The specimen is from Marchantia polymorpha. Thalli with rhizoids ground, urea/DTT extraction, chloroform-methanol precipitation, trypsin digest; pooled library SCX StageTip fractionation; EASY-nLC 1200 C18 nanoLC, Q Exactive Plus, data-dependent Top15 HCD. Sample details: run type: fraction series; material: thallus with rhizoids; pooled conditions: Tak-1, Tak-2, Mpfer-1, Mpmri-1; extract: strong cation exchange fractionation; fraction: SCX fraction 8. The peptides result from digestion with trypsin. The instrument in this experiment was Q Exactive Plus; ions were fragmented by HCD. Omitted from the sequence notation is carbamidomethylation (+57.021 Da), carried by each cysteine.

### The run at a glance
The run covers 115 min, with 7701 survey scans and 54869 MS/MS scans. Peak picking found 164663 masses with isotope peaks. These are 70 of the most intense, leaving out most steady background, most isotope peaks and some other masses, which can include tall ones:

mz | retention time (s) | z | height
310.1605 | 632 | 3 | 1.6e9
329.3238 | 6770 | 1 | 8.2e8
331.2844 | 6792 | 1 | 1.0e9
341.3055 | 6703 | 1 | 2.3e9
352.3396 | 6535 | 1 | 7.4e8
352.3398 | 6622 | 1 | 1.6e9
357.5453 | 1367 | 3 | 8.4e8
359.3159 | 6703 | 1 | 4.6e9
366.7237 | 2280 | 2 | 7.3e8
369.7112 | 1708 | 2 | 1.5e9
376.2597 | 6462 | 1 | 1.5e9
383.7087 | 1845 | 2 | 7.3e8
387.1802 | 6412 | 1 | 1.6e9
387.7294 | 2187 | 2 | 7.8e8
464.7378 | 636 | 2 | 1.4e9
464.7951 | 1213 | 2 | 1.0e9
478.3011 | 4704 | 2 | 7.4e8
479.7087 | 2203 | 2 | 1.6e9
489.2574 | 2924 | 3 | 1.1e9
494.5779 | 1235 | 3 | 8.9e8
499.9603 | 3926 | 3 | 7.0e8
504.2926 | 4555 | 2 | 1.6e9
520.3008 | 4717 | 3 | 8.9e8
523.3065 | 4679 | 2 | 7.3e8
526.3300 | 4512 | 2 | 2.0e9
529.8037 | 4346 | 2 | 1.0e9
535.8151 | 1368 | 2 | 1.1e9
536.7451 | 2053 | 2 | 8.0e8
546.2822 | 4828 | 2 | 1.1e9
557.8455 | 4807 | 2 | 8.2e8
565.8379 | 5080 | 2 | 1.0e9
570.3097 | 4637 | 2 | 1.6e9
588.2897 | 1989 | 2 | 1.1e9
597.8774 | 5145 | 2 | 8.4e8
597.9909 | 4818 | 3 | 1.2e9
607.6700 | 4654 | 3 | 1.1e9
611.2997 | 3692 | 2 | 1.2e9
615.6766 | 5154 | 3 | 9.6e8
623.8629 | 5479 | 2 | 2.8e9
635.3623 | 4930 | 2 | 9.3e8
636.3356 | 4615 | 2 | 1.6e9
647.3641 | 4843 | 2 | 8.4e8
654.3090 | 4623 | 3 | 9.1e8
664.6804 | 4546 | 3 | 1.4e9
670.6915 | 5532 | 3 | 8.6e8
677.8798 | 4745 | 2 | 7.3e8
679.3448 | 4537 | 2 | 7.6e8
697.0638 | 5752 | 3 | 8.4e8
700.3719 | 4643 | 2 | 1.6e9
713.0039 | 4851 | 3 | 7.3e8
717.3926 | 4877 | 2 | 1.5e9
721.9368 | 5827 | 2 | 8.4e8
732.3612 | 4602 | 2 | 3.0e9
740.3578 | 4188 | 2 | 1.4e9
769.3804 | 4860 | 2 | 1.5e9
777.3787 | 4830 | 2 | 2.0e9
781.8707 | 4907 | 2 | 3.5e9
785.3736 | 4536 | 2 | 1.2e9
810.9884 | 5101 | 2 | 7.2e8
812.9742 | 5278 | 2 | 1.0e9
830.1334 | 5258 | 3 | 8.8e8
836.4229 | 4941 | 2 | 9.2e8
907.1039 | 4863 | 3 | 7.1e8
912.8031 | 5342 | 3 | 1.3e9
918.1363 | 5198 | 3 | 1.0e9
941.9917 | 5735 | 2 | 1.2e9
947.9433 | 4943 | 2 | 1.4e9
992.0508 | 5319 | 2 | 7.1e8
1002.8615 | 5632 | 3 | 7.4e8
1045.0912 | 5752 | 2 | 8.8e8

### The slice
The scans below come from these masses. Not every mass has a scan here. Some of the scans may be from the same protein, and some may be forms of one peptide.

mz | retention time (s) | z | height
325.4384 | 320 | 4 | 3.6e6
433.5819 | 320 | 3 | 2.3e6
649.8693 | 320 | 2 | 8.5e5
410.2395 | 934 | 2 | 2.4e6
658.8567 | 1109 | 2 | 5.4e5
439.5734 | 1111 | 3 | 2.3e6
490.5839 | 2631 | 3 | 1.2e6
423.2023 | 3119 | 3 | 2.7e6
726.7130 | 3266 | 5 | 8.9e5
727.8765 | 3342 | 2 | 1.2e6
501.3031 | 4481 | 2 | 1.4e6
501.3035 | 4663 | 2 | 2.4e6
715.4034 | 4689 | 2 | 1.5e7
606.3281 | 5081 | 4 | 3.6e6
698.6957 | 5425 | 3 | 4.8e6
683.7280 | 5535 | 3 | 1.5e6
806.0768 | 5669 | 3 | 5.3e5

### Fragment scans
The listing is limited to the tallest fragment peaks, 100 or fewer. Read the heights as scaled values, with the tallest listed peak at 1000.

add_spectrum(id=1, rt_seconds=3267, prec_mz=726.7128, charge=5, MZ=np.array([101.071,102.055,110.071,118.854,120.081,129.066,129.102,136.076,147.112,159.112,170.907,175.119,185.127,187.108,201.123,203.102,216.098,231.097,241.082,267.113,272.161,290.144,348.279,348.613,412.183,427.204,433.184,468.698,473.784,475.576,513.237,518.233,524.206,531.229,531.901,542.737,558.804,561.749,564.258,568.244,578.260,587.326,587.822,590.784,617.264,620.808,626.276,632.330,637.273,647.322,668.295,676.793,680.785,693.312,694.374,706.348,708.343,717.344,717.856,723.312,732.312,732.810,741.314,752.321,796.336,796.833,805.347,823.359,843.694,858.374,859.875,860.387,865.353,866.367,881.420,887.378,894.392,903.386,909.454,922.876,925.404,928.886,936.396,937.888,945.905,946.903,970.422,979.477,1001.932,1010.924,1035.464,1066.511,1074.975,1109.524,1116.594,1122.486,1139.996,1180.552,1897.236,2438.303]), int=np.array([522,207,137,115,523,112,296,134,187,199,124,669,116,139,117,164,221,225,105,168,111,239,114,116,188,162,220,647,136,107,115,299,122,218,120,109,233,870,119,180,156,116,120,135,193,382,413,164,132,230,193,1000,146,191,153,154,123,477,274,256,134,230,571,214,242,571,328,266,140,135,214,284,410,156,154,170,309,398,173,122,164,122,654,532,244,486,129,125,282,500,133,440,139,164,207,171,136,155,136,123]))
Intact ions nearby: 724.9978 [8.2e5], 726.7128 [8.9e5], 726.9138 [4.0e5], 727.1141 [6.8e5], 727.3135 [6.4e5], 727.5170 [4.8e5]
Possible peptides:
- SPDSHDIAFNAYRDESSQQETESVAGDEHHDR (99%)
From: FAM91 N-terminal domain-containing protein (AXG93_4525s1110, A0A176WG77)
Labelled peaks: 101.071 = imm(Q), 102.055 = imm(E), 110.071 = imm(H), 120.081 = imm(F), 129.066 = internal AG, 136.076 = imm(Y), 159.112 = internal SV-CO, 175.119 = y_1, 185.127 = internal IA, 187.108 = internal SV, 203.102 = internal ET-CO, 216.098 = internal SQ, 231.097 = internal ET, 290.144 = y_2, 412.183 = b_8++, 427.204 = y_3, 433.184 = y_7++, 468.698 = y_8++, 518.233 = y_9++, 524.206 = b_5, 542.737 = b_10++, 561.749 = y_10++, 564.258 = y_4, 578.260 = b_11++, 617.264 = y_11-H2O++, 626.276 = y_11++, 676.793 = y_12++, 693.312 = y_5, 723.312 = parent-NH3^5, 732.312 = y_13-H2O++, 732.810 = y_13-NH3++, 741.314 = y_13++, 752.321 = b_7, 796.336 = y_14-H2O++, 796.833 = y_14-NH3++, 805.347 = y_14++, 823.359 = b_8, 859.875 = b_15++, 865.353 = y_7, 887.378 = y_23+++, 894.392 = b_16-H2O++, 903.386 = b_16++, 936.396 = y_8, 937.888 = b_17-H2O++, 946.903 = b_17++, 970.422 = b_9, 1001.932 = b_18-H2O++, 1010.924 = b_18++, 1035.464 = y_9, 1074.975 = b_19++, 1122.486 = y_10

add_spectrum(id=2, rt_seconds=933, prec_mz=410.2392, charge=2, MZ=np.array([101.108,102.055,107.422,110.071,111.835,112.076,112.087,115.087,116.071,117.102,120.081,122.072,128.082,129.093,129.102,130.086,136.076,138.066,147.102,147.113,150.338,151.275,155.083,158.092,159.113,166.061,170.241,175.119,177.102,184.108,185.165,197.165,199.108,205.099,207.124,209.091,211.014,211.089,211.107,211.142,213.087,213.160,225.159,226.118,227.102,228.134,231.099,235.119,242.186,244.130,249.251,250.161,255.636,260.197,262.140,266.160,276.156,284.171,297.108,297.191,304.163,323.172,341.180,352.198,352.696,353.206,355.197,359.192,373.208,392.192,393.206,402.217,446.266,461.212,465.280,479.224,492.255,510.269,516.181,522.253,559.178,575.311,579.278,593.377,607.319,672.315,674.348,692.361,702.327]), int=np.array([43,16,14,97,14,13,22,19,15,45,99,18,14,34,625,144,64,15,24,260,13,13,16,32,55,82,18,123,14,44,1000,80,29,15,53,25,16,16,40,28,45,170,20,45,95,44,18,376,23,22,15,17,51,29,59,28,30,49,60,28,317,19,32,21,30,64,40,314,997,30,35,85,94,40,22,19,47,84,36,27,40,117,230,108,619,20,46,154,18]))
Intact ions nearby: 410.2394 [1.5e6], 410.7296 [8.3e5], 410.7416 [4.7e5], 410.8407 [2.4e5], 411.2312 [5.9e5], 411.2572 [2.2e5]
Possible peptides:
- VIPHPEK (98%)
From: Protein phosphatase (AXG93_2175s1520, A0A176W658)
Labelled peaks: 101.108 = imm(K), 102.055 = imm(E), 110.071 = imm(H), 129.102 = y_1-H2O, 130.086 = y_1-NH3, 147.113 = y_1, 185.165 = a_2, 199.108 = internal PE-CO, 207.124 = internal PH-CO, 209.091 = internal PE-H2O, 211.142 = internal IP, 213.160 = b_2, 227.102 = internal PE, 235.119 = internal PH, 255.636 = y_4++, 276.156 = y_2, 304.163 = y_5++, 355.197 = y_3-H2O, 373.208 = y_3, 461.212 = internal PHPE, 492.255 = y_4-H2O, 510.269 = y_4, 607.319 = y_5

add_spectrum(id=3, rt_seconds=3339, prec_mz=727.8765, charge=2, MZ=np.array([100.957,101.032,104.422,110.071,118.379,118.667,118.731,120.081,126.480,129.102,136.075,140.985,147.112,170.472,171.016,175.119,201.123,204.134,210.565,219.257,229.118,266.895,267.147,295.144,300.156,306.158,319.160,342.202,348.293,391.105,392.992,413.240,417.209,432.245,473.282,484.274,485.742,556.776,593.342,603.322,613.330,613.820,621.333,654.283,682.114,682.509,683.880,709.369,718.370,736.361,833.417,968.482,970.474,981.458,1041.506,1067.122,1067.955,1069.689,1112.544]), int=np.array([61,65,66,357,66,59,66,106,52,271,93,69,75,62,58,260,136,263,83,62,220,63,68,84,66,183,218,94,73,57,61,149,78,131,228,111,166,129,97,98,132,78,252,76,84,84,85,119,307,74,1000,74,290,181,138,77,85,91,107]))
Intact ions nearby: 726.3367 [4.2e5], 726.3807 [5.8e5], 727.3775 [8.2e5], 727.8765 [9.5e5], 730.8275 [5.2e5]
Possible peptides:
- EVLAAHPSITEMR picked at isotope +1 (99%)
From: 7,8-dihydroneopterin aldolase (AXG93_4831s1200, A0A176W8E7)
Labelled peaks: 110.071 = imm(H), 175.119 = y_1, 201.123 = a_2, 229.118 = b_2, 306.158 = y_2, 342.202 = b_3, 413.240 = b_4, 417.209 = y_7++, 484.274 = b_5, 485.742 = y_8++, 556.776 = y_10++, 593.342 = a_6, 603.322 = b_6-H2O, 613.330 = y_11++, 621.333 = b_6, 718.370 = parent-H2O++, 736.361 = y_6, 833.417 = y_7, 970.474 = y_8, 1041.506 = y_9, 1112.544 = y_10

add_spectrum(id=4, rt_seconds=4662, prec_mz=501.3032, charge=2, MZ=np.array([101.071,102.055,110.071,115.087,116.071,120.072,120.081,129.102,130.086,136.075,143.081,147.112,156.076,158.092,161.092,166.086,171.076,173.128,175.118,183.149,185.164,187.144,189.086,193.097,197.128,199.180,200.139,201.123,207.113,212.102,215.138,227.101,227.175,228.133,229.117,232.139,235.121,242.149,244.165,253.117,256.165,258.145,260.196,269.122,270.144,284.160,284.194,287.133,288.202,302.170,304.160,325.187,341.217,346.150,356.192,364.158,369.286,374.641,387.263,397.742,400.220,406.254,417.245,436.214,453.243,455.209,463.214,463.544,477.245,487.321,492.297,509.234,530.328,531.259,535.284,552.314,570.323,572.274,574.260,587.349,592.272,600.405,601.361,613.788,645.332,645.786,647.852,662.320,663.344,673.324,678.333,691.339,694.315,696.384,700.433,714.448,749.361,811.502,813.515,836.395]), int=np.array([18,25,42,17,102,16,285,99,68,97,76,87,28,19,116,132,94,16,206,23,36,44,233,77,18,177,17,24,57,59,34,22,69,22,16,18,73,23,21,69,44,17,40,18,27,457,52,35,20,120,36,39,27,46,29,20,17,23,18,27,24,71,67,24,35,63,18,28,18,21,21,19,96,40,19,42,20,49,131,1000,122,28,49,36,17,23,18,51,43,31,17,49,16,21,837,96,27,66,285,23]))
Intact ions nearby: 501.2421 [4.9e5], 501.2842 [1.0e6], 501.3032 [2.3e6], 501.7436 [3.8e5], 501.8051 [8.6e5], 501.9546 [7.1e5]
Possible peptides:
- STIIGLIER (98%)
From: Uncharacterized protein (AXG93_4689s1230, A0A176WKF0)
Labelled peaks: 102.055 = imm(E), 158.092 = y_1-NH3, 161.092 = a_2, 171.076 = b_2-H2O, 175.118 = y_1, 187.144 = internal TI-CO, 189.086 = b_2, 197.128 = internal TI-H2O, 199.180 = internal II-CO, 215.138 = internal TI, 227.175 = internal II, 284.160 = b_3-H2O, 284.194 = internal IIG, 287.133 = y_2-NH3, 302.170 = b_3, 304.160 = y_2, 400.220 = y_3-NH3, 417.245 = y_3, 492.297 = parent-H2O++, 530.328 = y_4, 570.323 = y_5-NH3, 587.349 = y_5, 700.433 = y_6, 813.515 = y_7
Probable co-eluting peptide: HPEIDVPNLQVIK, charge 3, m/z 501.28; its peaks: 147.112 = y_1, 260.196 = y_2, 364.158 = b_3, 477.245 = b_4, 487.321 = y_4, 592.272 = b_5, 600.405 = y_5, 691.339 = b_6, 714.448 = y_6, 811.502 = y_7

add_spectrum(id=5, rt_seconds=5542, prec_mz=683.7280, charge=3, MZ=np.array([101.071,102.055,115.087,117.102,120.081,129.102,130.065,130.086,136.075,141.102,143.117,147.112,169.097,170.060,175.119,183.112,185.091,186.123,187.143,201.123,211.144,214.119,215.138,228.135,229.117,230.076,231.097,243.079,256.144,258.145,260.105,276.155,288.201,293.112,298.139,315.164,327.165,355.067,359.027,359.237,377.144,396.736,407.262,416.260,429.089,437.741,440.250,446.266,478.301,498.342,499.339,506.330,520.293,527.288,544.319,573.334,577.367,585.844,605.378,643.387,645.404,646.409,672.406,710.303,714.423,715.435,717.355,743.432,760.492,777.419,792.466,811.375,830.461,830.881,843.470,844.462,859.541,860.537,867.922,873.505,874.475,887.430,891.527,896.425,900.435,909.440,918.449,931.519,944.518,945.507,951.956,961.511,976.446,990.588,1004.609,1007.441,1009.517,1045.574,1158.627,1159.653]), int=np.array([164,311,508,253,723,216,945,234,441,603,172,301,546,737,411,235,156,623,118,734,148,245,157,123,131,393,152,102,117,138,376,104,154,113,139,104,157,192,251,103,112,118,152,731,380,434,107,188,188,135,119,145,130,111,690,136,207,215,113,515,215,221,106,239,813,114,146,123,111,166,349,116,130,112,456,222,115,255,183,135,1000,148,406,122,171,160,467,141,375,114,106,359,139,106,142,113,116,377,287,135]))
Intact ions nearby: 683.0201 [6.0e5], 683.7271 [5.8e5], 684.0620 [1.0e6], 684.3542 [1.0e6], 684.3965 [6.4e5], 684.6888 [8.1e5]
Possible peptides:
- APPLVVNTVLTTEAVQGALR (99%)
From: Uncharacterized protein (AXG93_2615s1110, A0A176WFE9)
Labelled peaks: 101.071 = imm(Q), 102.055 = imm(E), 141.102 = a_2, 169.097 = b_2, 175.119 = y_1, 288.201 = y_2, 315.164 = internal VNT, 359.237 = y_3, 407.262 = internal PPLV, 416.260 = y_4, 478.301 = b_5, 506.330 = internal PPLVV, 527.288 = y_5-NH3, 544.319 = y_5, 577.367 = b_6, 643.387 = y_6, 714.423 = y_7, 792.466 = b_8, 843.470 = y_8, 873.505 = b_9-H2O, 891.527 = b_9, 944.518 = y_9, 1004.609 = b_10, 1045.574 = y_10
Probable co-eluting peptide: EHGADTVPAEITSAVADVLR, charge 3, m/z 684.35; its peaks: 573.334 = y_5, 672.406 = y_6, 710.303 = b_7, 931.519 = y_9, 1007.441 = b_10

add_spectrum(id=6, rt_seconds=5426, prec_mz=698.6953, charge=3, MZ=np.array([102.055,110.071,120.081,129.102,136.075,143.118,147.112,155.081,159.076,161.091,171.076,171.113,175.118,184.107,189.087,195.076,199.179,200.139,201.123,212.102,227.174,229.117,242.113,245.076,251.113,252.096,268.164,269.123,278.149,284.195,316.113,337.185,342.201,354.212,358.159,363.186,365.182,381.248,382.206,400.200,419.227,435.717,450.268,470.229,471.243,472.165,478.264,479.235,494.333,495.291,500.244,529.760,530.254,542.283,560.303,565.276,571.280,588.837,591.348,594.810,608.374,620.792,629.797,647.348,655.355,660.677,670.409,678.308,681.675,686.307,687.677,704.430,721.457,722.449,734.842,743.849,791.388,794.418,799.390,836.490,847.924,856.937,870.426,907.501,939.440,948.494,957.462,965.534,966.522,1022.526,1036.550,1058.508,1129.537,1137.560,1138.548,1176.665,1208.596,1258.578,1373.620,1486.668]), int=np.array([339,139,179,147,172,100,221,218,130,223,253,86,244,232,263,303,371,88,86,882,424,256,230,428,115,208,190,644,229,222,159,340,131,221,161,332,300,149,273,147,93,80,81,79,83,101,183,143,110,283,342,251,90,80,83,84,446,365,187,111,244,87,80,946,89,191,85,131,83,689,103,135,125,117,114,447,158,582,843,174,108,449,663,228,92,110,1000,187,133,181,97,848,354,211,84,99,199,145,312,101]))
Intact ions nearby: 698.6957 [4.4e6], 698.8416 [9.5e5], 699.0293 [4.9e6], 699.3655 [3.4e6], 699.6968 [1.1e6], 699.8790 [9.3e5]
Possible peptides:
- NPGILLLDEATSALDAHSEK (99%)
From: Uncharacterized protein (AXG93_4689s1230, A0A176WKF0)
Labelled peaks: 102.055 = imm(E), 110.071 = imm(H), 129.102 = y_1-H2O, 143.118 = internal GI-CO, 147.112 = y_1, 155.081 = internal PG, 159.076 = internal SA, 161.091 = internal TS-CO, 171.076 = internal TS-H2O, 171.113 = internal GI, 184.107 = a_2, 189.087 = internal TS, 195.076 = b_2-NH3, 199.179 = internal IL-CO, 201.123 = internal LD-CO, 212.102 = b_2, 227.174 = internal IL, 229.117 = internal LD, 242.113 = y_4-NH3++, 245.076 = internal DE, 251.113 = b_3-H2O, 252.096 = b_3-NH3, 268.164 = internal PGI, 269.123 = b_3, 284.195 = internal GIL, 316.113 = internal DEA, 342.201 = internal LLD, 354.212 = a_4, 358.159 = internal LDE, 363.186 = y_3, 365.182 = b_4-NH3, 381.248 = internal PGIL, 382.206 = b_4, 400.200 = y_7++, 435.717 = y_8++, 470.229 = y_9-H2O++, 471.243 = internal LLDE, 478.264 = b_5-NH3, 479.235 = y_9++, 494.333 = internal PGILL, 495.291 = b_5, 500.244 = y_4, 529.760 = y_10++, 565.276 = y_11++, 571.280 = y_5, 591.348 = b_6-NH3, 608.374 = b_6, 620.792 = y_12-H2O++, 629.797 = y_12++, 660.677 = y_19+++, 678.308 = y_13-H2O++, 686.307 = y_6, 704.430 = b_7-NH3, 721.457 = b_7, 734.842 = y_14-H2O++, 743.849 = y_14++, 791.388 = y_15-H2O++, 799.390 = y_7, 836.490 = b_8, 847.924 = y_16-H2O++, 856.937 = y_16++, 870.426 = y_8, 939.440 = y_9-H2O, 948.494 = b_9-NH3, 957.462 = y_9, 965.534 = b_9, 1058.508 = y_10, 1129.537 = y_11, 1258.578 = y_12, 1373.620 = y_13

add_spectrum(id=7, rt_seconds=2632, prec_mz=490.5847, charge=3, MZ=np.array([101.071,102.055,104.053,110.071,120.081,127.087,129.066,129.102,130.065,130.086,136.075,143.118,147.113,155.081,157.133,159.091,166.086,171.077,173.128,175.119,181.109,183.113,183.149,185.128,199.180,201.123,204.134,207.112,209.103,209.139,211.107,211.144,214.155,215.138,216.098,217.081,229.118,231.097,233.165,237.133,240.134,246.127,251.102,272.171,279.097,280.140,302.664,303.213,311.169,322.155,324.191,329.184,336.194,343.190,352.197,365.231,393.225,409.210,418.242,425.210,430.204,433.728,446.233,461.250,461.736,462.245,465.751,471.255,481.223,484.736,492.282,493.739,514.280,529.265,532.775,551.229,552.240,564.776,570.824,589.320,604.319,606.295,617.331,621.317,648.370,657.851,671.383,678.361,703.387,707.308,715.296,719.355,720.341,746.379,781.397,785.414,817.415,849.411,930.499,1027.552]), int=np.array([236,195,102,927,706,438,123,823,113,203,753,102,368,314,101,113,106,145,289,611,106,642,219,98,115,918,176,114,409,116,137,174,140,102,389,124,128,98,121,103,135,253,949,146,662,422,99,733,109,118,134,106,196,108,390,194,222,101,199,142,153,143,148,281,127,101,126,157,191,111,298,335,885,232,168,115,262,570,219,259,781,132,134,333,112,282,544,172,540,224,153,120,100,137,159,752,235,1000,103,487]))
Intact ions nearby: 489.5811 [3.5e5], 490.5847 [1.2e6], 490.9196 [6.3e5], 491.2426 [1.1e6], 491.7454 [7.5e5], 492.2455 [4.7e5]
Possible peptides:
- EVLAAHPSITEM[+15.9949]R (99%)
From: 7,8-dihydroneopterin aldolase (AXG93_4831s1200, A0A176W8E7)
Labelled peaks: 102.055 = a_1, 104.053 = imm(M), 110.071 = imm(H), 175.119 = y_1, 201.123 = a_2, 211.107 = b_2-H2O, 229.118 = b_2, 280.140 = internal AAH, 311.169 = b_6++, 322.155 = y_2, 324.191 = b_3-H2O, 393.225 = internal LAAH, 425.210 = y_7++, 484.736 = y_8-H2O++, 493.739 = y_8++, 532.775 = y_10-CH4SO++, 552.240 = y_4, 564.776 = y_10++, 589.320 = y_11-CH4SO++, 621.317 = y_11++, 785.414 = y_7-CH4SO, 849.411 = y_7
Probable co-eluting peptide: ISQLPLAEGKQER, charge 3, m/z 490.28; its peaks: 617.331 = y_5, 746.379 = y_6, 817.415 = y_7, 930.499 = y_8, 1027.552 = y_9

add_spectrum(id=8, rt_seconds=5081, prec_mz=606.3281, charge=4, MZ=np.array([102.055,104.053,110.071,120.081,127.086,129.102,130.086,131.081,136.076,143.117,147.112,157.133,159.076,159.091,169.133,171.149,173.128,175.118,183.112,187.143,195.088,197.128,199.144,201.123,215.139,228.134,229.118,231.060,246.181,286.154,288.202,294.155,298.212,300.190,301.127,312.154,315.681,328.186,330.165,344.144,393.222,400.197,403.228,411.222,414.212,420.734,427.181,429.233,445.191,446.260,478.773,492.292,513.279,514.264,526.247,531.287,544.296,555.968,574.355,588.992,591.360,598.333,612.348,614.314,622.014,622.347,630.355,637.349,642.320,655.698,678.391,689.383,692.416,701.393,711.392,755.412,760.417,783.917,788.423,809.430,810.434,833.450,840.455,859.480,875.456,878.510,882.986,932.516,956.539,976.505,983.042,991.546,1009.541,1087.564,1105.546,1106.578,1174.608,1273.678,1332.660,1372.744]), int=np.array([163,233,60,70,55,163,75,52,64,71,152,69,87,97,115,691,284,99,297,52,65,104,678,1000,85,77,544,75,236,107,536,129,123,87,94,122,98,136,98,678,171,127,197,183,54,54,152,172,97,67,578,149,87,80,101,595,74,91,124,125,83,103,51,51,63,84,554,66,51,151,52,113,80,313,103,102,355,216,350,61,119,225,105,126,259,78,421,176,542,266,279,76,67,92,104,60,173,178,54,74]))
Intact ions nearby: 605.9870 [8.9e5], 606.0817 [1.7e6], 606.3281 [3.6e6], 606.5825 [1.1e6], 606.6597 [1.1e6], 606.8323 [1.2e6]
Possible peptides:
- LDDITVVVGHVVSMPVADKAEVK picked at isotope +1 (90%)
From: Protein phosphatase (AXG93_2175s1520, A0A176W658)
Labelled peaks: 102.055 = imm(E), 104.053 = imm(M), 110.071 = imm(H), 129.102 = y_1-H2O, 130.086 = y_1-NH3, 147.112 = y_1, 169.133 = internal PV-CO, 171.149 = internal VV-CO, 187.143 = internal IT-CO, 195.088 = internal GH, 197.128 = internal PV, 199.144 = internal VV, 201.123 = a_2, 215.139 = internal IT, 229.118 = b_2, 231.060 = internal DD, 246.181 = y_2, 294.155 = internal VGH, 298.212 = internal VVV, 300.190 = internal TVV, 312.154 = internal DIT-H2O, 330.165 = internal DIT, 344.144 = b_3, 393.222 = internal VVGH, 429.233 = y_4-NH3, 445.191 = internal DDIT, 446.260 = y_4, 478.773 = y_9++, 544.296 = y_10++, 555.968 = y_16+++, 574.355 = y_5, 588.992 = y_17+++, 622.014 = y_18+++, 622.347 = y_18+++ isotope, 637.349 = y_12++, 655.698 = y_19+++, 689.383 = y_6, 755.412 = y_14++, 760.417 = y_7, 783.917 = y_15++, 833.450 = y_16++, 859.480 = y_8, 882.986 = y_17++, 932.516 = y_18++, 956.539 = y_9, 983.042 = y_19++, 1174.608 = y_11, 1273.678 = y_12, 1372.744 = y_13

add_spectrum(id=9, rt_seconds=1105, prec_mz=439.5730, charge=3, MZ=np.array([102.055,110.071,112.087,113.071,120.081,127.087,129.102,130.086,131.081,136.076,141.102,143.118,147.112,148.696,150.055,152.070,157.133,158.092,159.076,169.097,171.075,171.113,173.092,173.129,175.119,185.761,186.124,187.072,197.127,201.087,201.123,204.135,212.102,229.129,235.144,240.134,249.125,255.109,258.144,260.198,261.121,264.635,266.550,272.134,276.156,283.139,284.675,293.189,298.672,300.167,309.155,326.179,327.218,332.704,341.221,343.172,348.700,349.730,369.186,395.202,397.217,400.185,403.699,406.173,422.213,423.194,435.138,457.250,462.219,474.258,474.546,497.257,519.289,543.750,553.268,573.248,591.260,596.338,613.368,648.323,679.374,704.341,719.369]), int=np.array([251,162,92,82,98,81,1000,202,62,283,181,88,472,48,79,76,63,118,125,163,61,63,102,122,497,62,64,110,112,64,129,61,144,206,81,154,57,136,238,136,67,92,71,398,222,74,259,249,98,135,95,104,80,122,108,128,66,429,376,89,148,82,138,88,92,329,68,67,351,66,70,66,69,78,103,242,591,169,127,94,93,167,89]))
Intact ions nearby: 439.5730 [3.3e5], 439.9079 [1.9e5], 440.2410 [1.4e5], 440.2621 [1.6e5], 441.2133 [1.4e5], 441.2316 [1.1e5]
Possible peptides:
- KKENLLEGEEK (95%)
From: Uncharacterized protein (AXG93_4689s1230, A0A176WKF0)
Labelled peaks: 102.055 = imm(E), 129.102 = b_2++, 130.086 = y_1-NH3, 147.112 = y_1, 258.144 = y_2-H2O, 276.156 = y_2, 298.672 = b_5-NH3++, 462.219 = y_4, 573.248 = y_5-H2O, 591.260 = y_5, 596.338 = b_5-NH3, 613.368 = b_5, 704.341 = y_6

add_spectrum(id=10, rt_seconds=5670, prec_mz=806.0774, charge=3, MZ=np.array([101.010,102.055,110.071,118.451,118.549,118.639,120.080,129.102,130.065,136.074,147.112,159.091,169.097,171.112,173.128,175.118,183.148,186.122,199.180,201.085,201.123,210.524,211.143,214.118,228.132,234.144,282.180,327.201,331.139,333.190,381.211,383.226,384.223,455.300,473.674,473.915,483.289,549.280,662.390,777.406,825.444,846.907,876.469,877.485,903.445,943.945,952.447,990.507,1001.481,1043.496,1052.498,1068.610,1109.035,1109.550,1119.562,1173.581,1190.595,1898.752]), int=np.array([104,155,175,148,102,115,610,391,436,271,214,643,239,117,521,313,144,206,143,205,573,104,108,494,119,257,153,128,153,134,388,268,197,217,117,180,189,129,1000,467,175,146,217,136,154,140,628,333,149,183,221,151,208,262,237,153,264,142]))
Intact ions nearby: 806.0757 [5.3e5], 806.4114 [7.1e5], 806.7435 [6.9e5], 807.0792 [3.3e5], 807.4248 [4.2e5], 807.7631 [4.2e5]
Possible peptides:
- GGVLGVADGVSGWAAENVDPALFSK (99%)
From: Protein phosphatase (AXG93_2175s1520, A0A176W658)
Labelled peaks: 102.055 = imm(E), 120.080 = imm(F), 129.102 = y_1-H2O, 147.112 = y_1, 159.091 = imm(W), 169.097 = internal PA, 171.112 = internal LG, 186.122 = a_3, 201.085 = internal AE, 214.118 = b_3, 228.132 = internal GVA, 234.144 = y_2, 282.180 = internal PAL, 327.201 = b_4, 331.139 = internal SGW, 381.211 = y_3, 384.223 = b_5, 483.289 = b_6, 662.390 = y_6, 777.406 = y_7, 825.444 = b_10, 876.469 = y_8, 990.507 = y_9, 1119.562 = y_10, 1173.581 = y_11-NH3, 1190.595 = y_11

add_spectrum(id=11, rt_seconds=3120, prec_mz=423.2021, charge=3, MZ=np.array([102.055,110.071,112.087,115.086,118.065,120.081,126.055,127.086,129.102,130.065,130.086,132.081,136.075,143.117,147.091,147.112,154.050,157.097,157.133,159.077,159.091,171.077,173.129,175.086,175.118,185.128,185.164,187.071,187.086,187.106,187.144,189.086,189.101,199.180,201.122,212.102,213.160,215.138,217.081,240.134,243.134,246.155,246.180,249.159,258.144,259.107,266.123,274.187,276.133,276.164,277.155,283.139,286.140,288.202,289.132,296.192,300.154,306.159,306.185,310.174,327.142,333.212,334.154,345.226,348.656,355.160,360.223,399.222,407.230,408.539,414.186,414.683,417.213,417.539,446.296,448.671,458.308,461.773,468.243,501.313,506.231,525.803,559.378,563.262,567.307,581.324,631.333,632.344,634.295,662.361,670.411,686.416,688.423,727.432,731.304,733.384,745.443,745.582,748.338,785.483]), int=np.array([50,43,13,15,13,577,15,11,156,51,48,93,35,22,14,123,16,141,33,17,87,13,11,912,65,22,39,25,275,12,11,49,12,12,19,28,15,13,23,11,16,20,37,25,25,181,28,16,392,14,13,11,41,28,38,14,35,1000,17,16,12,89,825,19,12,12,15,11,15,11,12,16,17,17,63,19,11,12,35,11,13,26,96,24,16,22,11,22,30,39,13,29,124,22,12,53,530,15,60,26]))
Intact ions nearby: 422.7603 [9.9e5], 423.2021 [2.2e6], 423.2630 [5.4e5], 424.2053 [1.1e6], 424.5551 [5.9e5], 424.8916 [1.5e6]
Possible peptides: none found
A peptide near this m/z would explain some peaks: VGELLSVK, charge 2, m/z 422.76; its peaks: 147.112 = y_1, 157.097 = b_2, 246.180 = y_2, 286.140 = b_3, 333.212 = y_3, 399.222 = b_4, 446.296 = y_4, 559.378 = y_5, 688.423 = y_6, 745.443 = y_7

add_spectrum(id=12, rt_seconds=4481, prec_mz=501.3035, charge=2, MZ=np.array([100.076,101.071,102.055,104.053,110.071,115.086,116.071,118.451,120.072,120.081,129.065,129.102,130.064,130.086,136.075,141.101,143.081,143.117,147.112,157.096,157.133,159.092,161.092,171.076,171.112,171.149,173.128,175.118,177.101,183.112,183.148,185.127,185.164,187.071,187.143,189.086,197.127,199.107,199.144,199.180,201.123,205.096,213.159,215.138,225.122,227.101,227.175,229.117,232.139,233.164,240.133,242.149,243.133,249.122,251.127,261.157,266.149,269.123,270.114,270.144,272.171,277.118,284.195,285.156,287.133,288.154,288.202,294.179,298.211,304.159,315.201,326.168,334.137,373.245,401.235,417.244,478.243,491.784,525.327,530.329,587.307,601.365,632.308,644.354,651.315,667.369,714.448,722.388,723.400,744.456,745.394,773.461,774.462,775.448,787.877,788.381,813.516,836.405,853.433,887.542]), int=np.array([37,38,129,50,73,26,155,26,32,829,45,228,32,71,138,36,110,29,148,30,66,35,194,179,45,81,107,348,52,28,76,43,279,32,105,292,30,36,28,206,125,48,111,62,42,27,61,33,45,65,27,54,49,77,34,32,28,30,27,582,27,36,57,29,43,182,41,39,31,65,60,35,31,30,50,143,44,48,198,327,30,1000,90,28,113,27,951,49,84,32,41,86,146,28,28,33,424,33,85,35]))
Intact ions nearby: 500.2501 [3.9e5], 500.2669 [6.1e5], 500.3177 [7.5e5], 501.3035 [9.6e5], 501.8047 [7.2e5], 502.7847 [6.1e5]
Possible peptides:
- STVIALLER (50%)
- STVIALIER (50%)
Leucine and isoleucine cannot be told apart here.
From: Uncharacterized protein (AXG93_4689s1230, A0A176WKF0)
Labelled peaks (top candidate): 102.055 = imm(E), 157.133 = internal IA-CO, 161.092 = a_2, 171.076 = b_2-H2O, 173.128 = internal TV-CO, 175.118 = y_1, 183.112 = internal TV-H2O, 185.127 = internal IA, 185.164 = internal VI-CO, 189.086 = b_2, 199.180 = internal LL-CO, 201.123 = internal TV, 213.159 = internal VI, 215.138 = internal LE-CO, 225.122 = internal LE-H2O, 227.175 = internal LL, 243.133 = internal LE, 270.144 = b_3-H2O, 284.195 = internal VIA, 287.133 = y_2-NH3, 288.154 = b_3, 298.211 = internal IAL, 304.159 = y_2, 373.245 = a_4, 401.235 = b_4, 417.244 = y_3, 530.329 = y_4, 601.365 = y_5, 714.448 = y_6, 813.516 = y_7

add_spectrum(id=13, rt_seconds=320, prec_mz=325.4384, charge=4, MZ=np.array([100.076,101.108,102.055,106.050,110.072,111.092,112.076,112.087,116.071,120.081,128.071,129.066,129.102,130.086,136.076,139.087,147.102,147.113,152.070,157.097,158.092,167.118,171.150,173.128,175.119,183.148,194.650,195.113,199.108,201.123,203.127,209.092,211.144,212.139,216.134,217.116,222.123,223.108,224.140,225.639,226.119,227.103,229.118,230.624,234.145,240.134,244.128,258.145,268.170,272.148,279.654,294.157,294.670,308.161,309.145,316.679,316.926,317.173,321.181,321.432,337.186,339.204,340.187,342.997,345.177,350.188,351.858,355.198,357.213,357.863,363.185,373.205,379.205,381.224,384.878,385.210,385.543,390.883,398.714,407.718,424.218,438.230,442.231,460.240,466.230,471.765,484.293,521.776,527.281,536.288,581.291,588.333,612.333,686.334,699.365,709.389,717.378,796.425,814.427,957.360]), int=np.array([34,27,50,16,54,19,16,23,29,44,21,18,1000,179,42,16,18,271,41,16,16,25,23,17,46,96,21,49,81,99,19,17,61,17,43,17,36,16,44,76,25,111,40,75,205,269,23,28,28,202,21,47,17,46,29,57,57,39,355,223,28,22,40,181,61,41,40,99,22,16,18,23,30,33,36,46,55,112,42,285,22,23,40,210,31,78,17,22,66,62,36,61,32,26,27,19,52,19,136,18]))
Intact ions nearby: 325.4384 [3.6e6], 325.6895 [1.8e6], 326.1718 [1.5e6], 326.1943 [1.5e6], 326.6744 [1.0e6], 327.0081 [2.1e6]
Possible peptides:
- KVEKPEKPESK (99%)
From: Uncharacterized protein (AXG93_684s1420, A0A176W8Y7)
Labelled peaks: 101.108 = a_1, 102.055 = imm(E), 129.102 = y_1-H2O, 130.086 = y_1-NH3, 147.113 = y_1, 199.108 = internal PE-CO, 201.123 = internal VE-CO, 209.092 = internal PE-H2O, 211.144 = b_2-NH3, 216.134 = y_2-H2O, 217.116 = y_2-NH3, 227.103 = internal PE, 229.118 = internal VE, 230.624 = y_4++, 234.145 = y_2, 240.134 = internal EK-H2O, 258.145 = internal EK, 272.148 = y_7+++, 294.670 = y_5++, 321.181 = parent-NH3++++, 321.432 = parent-NH3++++ isotope, 337.186 = internal EKP-H2O, 339.204 = b_3-H2O, 340.187 = b_3-NH3, 345.177 = y_3-H2O, 350.188 = y_6-H2O++, 355.198 = internal EKP, 357.213 = b_3, 357.863 = y_9+++, 363.185 = y_3, 384.878 = b_10+++, 385.210 = b_10+++ isotope, 385.543 = b_10+++ 2nd isotope, 390.883 = y_10+++, 398.714 = y_7-H2O++, 407.718 = y_7++, 442.231 = y_4-H2O, 460.240 = y_4, 471.765 = y_8++, 527.281 = y_9-H2O++, 536.288 = y_9++, 581.291 = internal PEKPE, 588.333 = y_5, 699.365 = y_6-H2O, 717.378 = y_6, 796.425 = y_7-H2O, 814.427 = y_7

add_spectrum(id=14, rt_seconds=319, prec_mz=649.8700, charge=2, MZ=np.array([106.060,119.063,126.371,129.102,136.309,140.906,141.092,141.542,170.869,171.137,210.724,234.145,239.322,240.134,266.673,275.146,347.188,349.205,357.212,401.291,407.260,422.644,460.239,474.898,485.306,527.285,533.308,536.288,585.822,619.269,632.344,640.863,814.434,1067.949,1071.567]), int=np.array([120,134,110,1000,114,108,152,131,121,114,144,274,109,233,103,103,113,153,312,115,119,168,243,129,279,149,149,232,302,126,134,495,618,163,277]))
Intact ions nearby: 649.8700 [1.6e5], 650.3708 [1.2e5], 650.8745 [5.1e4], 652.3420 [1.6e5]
Same neutral mass as scan 13, at another charge and at about the same time. The peaks in common include scan 13's b_3, y_2, y_4, y_7 and y_9++.
Possible peptides:
- KVEKPEKPESK (99%)
From: Uncharacterized protein (AXG93_684s1420, A0A176W8Y7)
Labelled peaks: 129.102 = y_1-H2O, 234.145 = y_2, 357.212 = b_3, 460.239 = y_4, 485.306 = b_4, 527.285 = y_9-H2O++, 533.308 = b_9++, 536.288 = y_9++, 585.822 = y_10++, 640.863 = parent-H2O++, 814.434 = y_7, 1071.567 = y_9

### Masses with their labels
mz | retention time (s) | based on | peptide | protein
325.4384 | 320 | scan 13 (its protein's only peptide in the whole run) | KVEKPEKPESK | Uncharacterized protein (A0A176W8Y7) (rests on one peptide)
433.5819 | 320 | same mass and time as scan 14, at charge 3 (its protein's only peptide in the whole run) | KVEKPEKPESK | Uncharacterized protein (A0A176W8Y7) (rests on one peptide)
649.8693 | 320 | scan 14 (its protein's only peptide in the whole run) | KVEKPEKPESK | Uncharacterized protein (A0A176W8Y7) (rests on one peptide)
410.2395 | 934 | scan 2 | VIPHPEK | Protein phosphatase (A0A176W658)
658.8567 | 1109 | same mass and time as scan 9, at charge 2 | KKENLLEGEEK | Uncharacterized protein (A0A176WKF0)
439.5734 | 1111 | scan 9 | KKENLLEGEEK | Uncharacterized protein (A0A176WKF0)
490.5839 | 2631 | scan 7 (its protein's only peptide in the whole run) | EVLAAHPSITEM[+15.9949]R | 7,8-dihydroneopterin aldolase (A0A176W8E7) (rests on one peptide)
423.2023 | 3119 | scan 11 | unlabelled | -
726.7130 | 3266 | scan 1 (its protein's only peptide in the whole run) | SPDSHDIAFNAYRDESSQQETESVAGDEHHDR | FAM91 N-terminal domain-containing protein (A0A176WG77) (rests on one peptide)
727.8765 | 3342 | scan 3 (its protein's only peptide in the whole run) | EVLAAHPSITEMR picked at isotope +1 | 7,8-dihydroneopterin aldolase (A0A176W8E7) (rests on one peptide)
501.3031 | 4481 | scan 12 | STVIALLER (I or L uncertain) | Uncharacterized protein (A0A176WKF0)
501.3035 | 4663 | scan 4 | STIIGLIER | Uncharacterized protein (A0A176WKF0)
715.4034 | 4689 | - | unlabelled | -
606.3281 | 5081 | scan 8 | LDDITVVVGHVVSMPVADKAEVK picked at isotope +1 | Protein phosphatase (A0A176W658)
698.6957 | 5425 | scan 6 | NPGILLLDEATSALDAHSEK | Uncharacterized protein (A0A176WKF0)
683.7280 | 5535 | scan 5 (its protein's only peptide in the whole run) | APPLVVNTVLTTEAVQGALR | Uncharacterized protein (A0A176WFE9) (rests on one peptide)
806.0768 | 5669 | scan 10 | GGVLGVADGVSGWAAENVDPALFSK | Protein phosphatase (A0A176W658)

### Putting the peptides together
- Scans 2, 8 and 10: 3 peptides of Protein phosphatase (AXG93_2175s1520, A0A176W658). These scans cover residues 249-255, 271-295 and 485-507 of its 561 residues.
- Scans 4, 6, 9 and 12: 4 peptides of Uncharacterized protein (AXG93_4689s1230, A0A176WKF0). These scans cover residues 20-30, 453-461, 1141-1149 and 1255-1274 of its 1344 residues.